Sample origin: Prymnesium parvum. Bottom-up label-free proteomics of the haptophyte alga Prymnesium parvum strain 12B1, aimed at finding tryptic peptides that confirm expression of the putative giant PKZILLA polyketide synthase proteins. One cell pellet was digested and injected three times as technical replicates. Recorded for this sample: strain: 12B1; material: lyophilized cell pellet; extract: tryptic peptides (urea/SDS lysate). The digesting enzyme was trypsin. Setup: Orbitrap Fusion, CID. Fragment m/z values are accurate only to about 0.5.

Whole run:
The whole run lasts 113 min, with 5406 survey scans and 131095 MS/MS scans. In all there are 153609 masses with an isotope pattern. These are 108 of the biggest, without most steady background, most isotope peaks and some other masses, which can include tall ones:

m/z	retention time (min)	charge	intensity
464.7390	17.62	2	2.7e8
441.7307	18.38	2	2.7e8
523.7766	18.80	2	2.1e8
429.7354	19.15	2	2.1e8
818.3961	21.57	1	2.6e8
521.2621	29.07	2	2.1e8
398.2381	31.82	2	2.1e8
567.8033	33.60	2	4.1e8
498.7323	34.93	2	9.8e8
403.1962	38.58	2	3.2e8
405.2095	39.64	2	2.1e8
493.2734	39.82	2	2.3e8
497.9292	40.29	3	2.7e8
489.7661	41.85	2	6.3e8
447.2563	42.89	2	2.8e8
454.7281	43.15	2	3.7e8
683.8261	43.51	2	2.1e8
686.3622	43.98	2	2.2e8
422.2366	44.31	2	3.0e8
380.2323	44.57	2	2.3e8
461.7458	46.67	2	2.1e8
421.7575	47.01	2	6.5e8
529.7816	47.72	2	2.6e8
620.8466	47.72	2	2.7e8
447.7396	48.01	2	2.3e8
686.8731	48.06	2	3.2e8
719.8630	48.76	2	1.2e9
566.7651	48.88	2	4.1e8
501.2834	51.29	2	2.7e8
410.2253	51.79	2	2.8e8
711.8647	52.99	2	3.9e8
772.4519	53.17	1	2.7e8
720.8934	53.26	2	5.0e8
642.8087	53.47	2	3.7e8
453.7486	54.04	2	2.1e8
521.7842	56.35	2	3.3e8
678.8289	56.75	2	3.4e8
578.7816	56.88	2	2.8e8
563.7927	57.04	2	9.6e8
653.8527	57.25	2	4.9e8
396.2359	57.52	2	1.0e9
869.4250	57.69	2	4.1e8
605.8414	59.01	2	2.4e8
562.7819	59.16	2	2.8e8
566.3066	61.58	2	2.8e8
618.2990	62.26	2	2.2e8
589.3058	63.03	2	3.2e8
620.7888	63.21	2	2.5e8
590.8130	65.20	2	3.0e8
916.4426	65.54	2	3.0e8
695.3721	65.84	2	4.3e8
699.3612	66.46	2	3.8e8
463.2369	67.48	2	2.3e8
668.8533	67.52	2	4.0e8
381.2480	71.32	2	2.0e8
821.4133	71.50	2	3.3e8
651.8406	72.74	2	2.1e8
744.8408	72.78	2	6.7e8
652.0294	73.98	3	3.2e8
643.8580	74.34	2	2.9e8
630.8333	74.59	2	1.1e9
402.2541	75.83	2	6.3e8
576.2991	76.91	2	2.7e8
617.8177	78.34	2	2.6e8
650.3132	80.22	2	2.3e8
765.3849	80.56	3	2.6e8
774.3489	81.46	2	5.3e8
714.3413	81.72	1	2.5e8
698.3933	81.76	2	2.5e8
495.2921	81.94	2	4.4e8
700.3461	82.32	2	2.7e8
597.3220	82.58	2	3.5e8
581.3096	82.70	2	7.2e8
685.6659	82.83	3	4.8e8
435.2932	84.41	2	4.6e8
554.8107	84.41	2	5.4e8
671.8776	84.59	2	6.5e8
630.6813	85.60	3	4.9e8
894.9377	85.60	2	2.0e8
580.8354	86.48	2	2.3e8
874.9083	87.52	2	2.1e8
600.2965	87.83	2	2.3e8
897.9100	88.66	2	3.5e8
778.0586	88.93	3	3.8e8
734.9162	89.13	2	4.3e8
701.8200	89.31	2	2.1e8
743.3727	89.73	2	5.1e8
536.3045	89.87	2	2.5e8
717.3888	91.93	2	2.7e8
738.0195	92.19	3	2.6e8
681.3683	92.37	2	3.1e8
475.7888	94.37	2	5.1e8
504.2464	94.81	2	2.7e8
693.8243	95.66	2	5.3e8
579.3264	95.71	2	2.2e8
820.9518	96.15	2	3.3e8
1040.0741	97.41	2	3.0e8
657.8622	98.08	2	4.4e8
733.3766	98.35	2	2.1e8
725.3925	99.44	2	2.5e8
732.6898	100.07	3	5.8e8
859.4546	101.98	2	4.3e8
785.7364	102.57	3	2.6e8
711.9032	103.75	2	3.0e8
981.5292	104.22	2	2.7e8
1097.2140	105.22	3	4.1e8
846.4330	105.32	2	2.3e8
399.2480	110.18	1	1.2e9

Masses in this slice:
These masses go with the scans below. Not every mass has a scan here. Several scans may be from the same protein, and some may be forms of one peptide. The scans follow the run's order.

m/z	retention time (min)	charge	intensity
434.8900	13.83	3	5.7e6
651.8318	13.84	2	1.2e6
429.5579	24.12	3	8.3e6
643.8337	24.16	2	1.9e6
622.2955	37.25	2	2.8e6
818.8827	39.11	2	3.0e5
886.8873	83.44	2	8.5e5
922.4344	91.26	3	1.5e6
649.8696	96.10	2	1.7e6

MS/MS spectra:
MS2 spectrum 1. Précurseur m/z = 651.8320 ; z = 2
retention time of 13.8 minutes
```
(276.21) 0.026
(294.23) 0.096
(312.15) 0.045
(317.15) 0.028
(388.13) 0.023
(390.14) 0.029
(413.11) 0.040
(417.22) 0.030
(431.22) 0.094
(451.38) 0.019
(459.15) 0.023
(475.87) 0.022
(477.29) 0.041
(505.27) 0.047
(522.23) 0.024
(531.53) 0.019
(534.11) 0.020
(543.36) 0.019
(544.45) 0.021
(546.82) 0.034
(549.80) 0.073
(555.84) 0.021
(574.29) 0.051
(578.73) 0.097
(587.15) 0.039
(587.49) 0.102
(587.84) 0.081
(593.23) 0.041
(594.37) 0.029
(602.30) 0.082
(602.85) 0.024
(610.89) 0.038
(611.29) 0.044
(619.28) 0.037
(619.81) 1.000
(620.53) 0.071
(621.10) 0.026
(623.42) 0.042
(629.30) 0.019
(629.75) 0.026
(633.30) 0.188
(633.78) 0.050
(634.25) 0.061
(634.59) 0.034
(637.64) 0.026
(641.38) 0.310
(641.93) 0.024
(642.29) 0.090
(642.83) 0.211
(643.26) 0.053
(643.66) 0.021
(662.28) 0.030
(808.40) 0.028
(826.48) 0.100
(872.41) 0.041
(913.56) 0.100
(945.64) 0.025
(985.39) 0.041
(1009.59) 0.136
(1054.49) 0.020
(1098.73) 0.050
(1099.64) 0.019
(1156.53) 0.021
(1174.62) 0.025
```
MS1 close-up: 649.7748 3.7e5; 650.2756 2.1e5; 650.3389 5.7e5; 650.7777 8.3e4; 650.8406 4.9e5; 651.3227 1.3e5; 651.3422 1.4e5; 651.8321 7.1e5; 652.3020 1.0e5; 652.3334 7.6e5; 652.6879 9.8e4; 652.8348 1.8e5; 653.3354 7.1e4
Proposed peptide: GM[+15.9949]GQSGKPLHFK
Probability: 99%
Protein: Peptidyl-prolyl cis-trans isomerase (AB1Y20_022362, A0AB34JIL1)
Fragment ions:
mz,ion
276.21,y2-H2O
294.23,y2
390.14,b4
431.22,y3
459.15,b5-H2O
477.29,b5
534.11,b6
544.45,y4
578.73,b11++
641.38,y5
642.83,parent-H2O++
662.28,b7
826.48,y7
872.41,b9
913.56,y8
1009.59,b10
1098.73,y10
1099.64,y10 M+1
1156.53,b11

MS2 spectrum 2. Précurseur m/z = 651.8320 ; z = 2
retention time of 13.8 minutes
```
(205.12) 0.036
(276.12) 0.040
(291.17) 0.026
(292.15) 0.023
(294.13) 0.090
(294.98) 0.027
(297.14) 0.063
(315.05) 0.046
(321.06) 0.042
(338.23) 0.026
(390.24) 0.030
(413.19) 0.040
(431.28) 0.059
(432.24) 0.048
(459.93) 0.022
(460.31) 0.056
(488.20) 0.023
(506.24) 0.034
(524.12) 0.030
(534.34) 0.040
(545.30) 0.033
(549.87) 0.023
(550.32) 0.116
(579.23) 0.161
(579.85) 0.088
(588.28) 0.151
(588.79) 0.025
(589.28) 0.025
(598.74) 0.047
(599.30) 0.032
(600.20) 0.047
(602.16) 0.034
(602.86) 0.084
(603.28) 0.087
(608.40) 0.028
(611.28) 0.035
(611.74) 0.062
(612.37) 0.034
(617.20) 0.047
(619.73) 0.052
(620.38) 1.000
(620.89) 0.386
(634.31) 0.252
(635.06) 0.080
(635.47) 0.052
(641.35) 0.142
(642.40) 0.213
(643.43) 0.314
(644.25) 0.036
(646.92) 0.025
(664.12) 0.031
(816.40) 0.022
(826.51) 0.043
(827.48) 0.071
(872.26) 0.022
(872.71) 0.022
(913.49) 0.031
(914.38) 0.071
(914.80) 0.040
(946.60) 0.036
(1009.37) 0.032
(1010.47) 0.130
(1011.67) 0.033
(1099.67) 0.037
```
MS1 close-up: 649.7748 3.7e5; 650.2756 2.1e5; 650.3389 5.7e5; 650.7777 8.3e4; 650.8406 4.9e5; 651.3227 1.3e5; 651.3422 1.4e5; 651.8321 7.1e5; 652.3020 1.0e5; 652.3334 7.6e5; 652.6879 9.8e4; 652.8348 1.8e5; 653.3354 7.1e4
Same precursor as scan 1 and at about the same time. The peaks in common include that scan's b4, b6, b10, y2, y3, y5, y7 and y8.
Proposed peptide: GM[+15.9949]GQSGKPLHFK
Probability: 99%
Protein: Peptidyl-prolyl cis-trans isomerase (AB1Y20_022362, A0AB34JIL1)
Fragment ions:
mz,ion
205.12,b2
276.12,y2-H2O
294.13,y2
390.24,b4
413.19,y3-H2O
431.28,y3
534.34,b6
579.23,b11++
634.31,a7
641.35,y5
826.51,y7
913.49,y8
1009.37,b10

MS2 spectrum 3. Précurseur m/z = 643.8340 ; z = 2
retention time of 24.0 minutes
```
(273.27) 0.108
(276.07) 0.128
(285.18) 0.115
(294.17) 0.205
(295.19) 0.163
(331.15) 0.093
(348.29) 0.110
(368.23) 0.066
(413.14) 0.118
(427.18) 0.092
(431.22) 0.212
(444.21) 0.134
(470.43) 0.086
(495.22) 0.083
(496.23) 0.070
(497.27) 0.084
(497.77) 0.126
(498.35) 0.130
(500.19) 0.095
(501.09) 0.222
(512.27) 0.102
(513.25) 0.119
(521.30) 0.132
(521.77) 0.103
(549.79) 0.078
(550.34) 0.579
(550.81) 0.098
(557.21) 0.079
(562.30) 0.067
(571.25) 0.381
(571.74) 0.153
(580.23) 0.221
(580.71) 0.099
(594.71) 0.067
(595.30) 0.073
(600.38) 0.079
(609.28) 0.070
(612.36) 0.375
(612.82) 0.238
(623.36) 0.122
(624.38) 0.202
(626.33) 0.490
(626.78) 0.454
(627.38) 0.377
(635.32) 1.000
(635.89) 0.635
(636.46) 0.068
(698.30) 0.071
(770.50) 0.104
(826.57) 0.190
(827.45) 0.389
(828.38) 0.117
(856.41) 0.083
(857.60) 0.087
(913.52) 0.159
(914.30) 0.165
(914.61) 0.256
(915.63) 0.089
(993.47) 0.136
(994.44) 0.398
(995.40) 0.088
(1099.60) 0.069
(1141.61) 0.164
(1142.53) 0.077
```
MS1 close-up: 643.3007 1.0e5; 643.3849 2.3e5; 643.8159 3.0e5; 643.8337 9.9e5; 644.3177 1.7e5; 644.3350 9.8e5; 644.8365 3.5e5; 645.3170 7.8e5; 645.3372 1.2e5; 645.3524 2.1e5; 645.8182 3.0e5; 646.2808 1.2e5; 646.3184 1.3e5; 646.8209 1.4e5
Relative to scan 1, this peptide measures about 16.00 Da lighter. Shared peaks include scan 1's y2, y3, y7 and y8. Moved by the same mass: that scan's b9 to 856.41, b10 to 993.47.
Proposed peptide: GMGQSGKPLHFK
Probability: 99%
Protein: Peptidyl-prolyl cis-trans isomerase (AB1Y20_022362, A0AB34JIL1)
Fragment ions:
mz,ion
276.07,y2-H2O
294.17,y2
413.14,y3-H2O
431.22,y3
444.21,b5-NH3
497.27,b10++
500.19,b6-H2O
501.09,b6-NH3
521.30,y9++
549.79,y10++
571.25,b11++
623.36,y5-H2O
624.38,y5-NH3
826.57,y7
856.41,b9
913.52,y8
993.47,b10

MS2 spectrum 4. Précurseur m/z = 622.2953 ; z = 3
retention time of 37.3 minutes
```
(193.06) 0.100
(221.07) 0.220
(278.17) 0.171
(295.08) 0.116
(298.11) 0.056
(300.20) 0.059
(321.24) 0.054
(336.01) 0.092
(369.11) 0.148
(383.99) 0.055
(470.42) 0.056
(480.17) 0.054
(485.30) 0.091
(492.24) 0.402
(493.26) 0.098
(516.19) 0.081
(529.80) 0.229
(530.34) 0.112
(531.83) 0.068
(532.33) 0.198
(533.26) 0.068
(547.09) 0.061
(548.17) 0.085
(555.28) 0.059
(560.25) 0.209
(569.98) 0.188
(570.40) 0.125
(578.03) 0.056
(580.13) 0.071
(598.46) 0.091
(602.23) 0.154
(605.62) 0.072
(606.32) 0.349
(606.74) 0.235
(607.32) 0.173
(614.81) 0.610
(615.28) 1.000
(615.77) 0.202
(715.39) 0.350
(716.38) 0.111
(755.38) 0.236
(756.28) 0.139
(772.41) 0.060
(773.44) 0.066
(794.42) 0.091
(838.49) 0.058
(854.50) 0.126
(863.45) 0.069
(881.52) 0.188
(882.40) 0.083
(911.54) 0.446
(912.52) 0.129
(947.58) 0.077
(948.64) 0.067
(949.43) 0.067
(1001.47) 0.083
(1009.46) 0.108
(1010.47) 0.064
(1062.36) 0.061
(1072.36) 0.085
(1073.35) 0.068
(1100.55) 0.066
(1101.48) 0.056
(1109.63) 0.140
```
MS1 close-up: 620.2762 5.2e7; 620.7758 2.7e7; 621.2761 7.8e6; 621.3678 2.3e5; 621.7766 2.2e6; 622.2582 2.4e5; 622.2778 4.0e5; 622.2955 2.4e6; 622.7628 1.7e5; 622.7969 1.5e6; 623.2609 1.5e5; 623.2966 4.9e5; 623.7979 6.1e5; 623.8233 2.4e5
Proposed peptide: not identified

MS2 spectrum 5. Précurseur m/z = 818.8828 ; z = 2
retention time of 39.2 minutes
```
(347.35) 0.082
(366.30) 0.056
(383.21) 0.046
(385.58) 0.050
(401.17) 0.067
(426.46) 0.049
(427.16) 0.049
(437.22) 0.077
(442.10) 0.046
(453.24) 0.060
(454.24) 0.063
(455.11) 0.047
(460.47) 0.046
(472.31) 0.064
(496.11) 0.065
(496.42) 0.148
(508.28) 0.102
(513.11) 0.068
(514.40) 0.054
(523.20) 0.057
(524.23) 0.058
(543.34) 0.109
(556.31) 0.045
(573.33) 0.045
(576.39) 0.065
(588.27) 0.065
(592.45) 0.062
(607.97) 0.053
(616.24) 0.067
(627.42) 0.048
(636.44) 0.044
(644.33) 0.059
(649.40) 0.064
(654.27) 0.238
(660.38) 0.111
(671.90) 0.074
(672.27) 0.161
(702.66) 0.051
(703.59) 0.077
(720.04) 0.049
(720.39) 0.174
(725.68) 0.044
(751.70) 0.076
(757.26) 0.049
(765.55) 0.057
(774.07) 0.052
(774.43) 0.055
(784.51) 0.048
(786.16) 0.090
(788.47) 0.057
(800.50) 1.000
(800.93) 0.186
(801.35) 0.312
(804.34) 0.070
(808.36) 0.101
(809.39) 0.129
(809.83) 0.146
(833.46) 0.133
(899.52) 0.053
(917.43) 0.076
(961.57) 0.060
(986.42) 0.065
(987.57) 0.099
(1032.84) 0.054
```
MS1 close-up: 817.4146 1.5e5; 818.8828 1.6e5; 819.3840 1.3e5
Proposed peptide: GESEDSAQLGSGATTVK
Probability: 90%
Protein: G-patch domain-containing protein (AB1Y20_022648, A0AB34JK86)
Fragment ions:
mz,ion
347.35,y3
576.39,y6
720.39,y8
804.34,b8
809.83,parent-H2O++
833.46,y9
917.43,b9
961.57,y10

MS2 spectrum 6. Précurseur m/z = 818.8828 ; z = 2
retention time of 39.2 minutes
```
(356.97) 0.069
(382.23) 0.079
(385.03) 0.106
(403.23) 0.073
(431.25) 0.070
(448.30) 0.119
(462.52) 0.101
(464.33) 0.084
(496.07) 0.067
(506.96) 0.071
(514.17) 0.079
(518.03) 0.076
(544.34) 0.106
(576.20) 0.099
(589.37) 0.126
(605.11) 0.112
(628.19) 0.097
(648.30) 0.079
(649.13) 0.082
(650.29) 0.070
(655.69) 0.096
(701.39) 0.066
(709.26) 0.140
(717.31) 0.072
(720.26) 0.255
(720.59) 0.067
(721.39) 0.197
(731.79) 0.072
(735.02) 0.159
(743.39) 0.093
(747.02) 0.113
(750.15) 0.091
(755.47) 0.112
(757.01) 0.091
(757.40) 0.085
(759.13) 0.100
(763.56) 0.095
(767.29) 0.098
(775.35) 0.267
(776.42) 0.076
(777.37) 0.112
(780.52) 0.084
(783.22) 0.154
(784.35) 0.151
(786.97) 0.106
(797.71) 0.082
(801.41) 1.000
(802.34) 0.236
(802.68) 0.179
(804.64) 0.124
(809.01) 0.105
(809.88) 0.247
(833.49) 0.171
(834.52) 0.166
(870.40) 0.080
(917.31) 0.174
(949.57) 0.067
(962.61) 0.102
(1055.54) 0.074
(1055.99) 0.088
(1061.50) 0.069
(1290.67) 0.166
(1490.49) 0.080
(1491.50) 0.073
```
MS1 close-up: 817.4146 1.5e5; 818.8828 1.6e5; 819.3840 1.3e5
The same precursor as scan 5 and at about the same time. Shared peaks include scan 5's b9, y6, y8 and y9.
Proposed peptide: GESEDSAQLGSGATTVK
Probability: 99%
Protein: G-patch domain-containing protein (AB1Y20_022648, A0AB34JK86)
Fragment ions:
mz,ion
385.03,b4-H2O
403.23,b4
431.25,y4-NH3
448.30,y4
518.03,b5
576.20,y6
605.11,b6
648.30,a7
720.26,y8
809.88,parent-H2O++
833.49,y9
917.31,b9
1061.50,b11
1290.67,b14
1490.49,b16
1491.50,b16 M+1

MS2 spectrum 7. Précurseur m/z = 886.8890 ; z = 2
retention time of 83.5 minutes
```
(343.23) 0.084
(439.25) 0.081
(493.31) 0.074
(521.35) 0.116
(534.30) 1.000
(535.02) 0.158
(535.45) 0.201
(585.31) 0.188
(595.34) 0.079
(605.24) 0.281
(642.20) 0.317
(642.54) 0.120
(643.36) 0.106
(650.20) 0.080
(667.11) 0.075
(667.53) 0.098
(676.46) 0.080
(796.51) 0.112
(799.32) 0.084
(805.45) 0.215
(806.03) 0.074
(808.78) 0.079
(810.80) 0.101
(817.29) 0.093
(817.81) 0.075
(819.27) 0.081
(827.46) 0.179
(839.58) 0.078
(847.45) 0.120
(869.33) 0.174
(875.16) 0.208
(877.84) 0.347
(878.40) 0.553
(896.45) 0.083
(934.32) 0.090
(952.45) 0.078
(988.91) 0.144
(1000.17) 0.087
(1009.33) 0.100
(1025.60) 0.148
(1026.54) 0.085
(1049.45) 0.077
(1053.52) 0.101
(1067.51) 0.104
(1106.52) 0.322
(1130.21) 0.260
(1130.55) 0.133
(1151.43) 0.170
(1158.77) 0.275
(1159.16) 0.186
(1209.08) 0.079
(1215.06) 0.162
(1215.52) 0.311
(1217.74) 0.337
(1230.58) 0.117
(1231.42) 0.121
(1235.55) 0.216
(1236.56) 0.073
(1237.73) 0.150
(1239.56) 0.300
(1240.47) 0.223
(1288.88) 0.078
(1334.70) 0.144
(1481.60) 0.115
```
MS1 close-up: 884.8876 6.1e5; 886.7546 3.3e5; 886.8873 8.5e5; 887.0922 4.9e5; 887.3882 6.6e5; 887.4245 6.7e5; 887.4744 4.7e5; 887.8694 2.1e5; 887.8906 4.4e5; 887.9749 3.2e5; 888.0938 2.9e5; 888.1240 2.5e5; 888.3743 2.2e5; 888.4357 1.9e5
Proposed peptide: QYFVEGDEEAAPFDR
Probability: 99%
Protein: Glutamate synthase domain-containing protein (AB1Y20_020507, A0AB34JXL7)
Fragment ions:
mz,ion
439.25,b3
521.35,b4-NH3
534.30,y4
605.24,y5
650.20,b5-NH3
676.46,y6
805.45,y7
839.58,b7
877.84,parent-H2O++
934.32,y8
1049.45,y9
1106.52,y10
1151.43,b10-NH3
1235.55,y11
1236.56,y11 M+1
1239.56,b11
1240.47,b11 M+1
1334.70,y12
1481.60,y13

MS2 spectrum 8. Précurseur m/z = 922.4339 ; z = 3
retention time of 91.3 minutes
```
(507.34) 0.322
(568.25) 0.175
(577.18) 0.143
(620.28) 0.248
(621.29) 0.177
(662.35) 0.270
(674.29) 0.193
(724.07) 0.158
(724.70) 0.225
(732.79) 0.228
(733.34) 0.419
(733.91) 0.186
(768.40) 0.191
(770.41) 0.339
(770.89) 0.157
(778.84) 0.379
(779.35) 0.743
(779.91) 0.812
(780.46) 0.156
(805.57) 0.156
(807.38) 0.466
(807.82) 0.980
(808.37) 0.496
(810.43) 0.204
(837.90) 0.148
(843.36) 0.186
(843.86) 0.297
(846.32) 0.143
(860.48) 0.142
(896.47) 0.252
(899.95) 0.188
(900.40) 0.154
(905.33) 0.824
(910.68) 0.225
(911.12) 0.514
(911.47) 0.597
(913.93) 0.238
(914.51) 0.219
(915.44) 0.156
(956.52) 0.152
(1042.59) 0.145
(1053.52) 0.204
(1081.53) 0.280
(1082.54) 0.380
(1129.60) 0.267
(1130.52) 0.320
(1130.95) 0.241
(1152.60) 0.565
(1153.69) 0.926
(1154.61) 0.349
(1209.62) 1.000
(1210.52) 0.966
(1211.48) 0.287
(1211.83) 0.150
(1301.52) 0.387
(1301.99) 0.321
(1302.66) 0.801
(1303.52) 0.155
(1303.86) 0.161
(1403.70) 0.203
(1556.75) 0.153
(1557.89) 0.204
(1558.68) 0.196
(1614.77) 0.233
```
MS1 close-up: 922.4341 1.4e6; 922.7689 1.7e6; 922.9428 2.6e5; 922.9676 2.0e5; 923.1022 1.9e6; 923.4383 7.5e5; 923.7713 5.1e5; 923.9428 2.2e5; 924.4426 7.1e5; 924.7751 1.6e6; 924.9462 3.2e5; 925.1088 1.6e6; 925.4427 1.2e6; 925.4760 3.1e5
Proposed peptide: HTGPGVLSM[+15.9949]ANAGPGTN[+0.9840]GSQFFLC[+57.0215]TVK
Probability: 85%
Protein: Peptidyl-prolyl cis-trans isomerase (AB1Y20_022362, A0AB34JIL1)
Fragment ions:
mz,ion
507.34,y4
620.28,y5
662.35,b7
724.07,b16-H2O++
733.34,b16++
779.35,y14++
807.82,y15++
843.36,y16++
896.47,b9
899.95,y17++
914.51,y7
915.44,y7 M+1
1042.59,y8
1053.52,a11
1081.53,b11
1129.60,y9
1130.52,b23++
1152.60,b12
1209.62,b13
1301.52,y11
1556.75,y14

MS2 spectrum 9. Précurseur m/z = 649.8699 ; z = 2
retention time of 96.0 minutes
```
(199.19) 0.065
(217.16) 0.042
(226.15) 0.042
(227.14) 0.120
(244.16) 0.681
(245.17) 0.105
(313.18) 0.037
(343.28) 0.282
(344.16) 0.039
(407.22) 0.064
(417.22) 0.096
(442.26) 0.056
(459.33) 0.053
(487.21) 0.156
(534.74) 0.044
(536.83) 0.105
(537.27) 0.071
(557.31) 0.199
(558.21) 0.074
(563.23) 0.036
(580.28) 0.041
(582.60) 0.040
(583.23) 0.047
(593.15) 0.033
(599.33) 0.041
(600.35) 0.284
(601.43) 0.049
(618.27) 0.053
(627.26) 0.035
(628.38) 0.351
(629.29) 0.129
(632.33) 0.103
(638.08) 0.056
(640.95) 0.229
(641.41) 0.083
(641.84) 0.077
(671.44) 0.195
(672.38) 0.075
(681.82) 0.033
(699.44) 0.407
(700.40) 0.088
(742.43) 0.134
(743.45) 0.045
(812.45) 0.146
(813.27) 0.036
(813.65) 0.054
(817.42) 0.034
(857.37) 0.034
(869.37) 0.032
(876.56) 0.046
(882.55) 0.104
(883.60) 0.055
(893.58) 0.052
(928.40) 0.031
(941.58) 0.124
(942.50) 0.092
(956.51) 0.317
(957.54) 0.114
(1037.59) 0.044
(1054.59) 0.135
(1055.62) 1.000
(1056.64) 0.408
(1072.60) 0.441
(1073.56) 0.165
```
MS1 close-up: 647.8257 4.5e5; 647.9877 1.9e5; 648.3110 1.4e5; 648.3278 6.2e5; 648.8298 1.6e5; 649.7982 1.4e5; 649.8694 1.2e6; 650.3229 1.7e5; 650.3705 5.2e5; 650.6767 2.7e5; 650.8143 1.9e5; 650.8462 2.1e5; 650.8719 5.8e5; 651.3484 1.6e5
Proposed peptide: IIMELAADVVPK
Probability: 99%
Protein: Peptidyl-prolyl cis-trans isomerase (AB1Y20_022362, A0AB34JIL1)
Fragment ions:
mz,ion
199.19,a2
226.15,y2-H2O
227.14,b2
244.16,y2
343.28,y3
442.26,y4
459.33,a4
487.21,b4
536.83,y10++
557.31,y5
558.21,y5 M+1
600.35,b5
601.43,b5 M+1
628.38,y6
629.29,y6 M+1
640.95,parent-H2O++
671.44,b6
672.38,b6 M+1
699.44,y7
700.40,y7 M+1
742.43,b7
743.45,b7 M+1
812.45,y8
813.27,y8 M+1
857.37,b8
941.58,y9
942.50,y9 M+1
956.51,b9
957.54,b9 M+1
1037.59,b10-H2O
1054.59,y10-H2O
1055.62,b10
1056.64,b10 M+1
1072.60,y10
1073.56,y10 M+1

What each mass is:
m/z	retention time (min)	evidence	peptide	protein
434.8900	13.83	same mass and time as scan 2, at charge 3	GM[+15.9949]GQSGKPLHFK	Peptidyl-prolyl cis-trans isomerase (A0AB34JIL1)
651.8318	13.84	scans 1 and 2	GM[+15.9949]GQSGKPLHFK	Peptidyl-prolyl cis-trans isomerase (A0AB34JIL1)
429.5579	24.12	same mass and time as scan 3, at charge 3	GMGQSGKPLHFK	Peptidyl-prolyl cis-trans isomerase (A0AB34JIL1)
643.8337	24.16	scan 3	GMGQSGKPLHFK	Peptidyl-prolyl cis-trans isomerase (A0AB34JIL1)
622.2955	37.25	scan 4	no label	-
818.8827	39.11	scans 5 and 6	GESEDSAQLGSGATTVK	G-patch domain-containing protein (A0AB34JK86)
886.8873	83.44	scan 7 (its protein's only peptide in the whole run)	QYFVEGDEEAAPFDR	Glutamate synthase domain-containing protein (A0AB34JXL7) (rests on one peptide)
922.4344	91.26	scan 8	HTGPGVLSM[+15.9949]ANAGPGTN[+0.9840]GSQFFLC[+57.0215]TVK	Peptidyl-prolyl cis-trans isomerase (A0AB34JIL1)
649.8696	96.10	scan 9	IIMELAADVVPK	Peptidyl-prolyl cis-trans isomerase (A0AB34JIL1)

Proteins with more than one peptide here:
- Scans 1, 2, 3, 8 and 9: 3 peptides of Peptidyl-prolyl cis-trans isomerase (AB1Y20_022362, A0AB34JIL1). These scans cover residues 20-31, 45-56 and 99-125 of its 173 residues.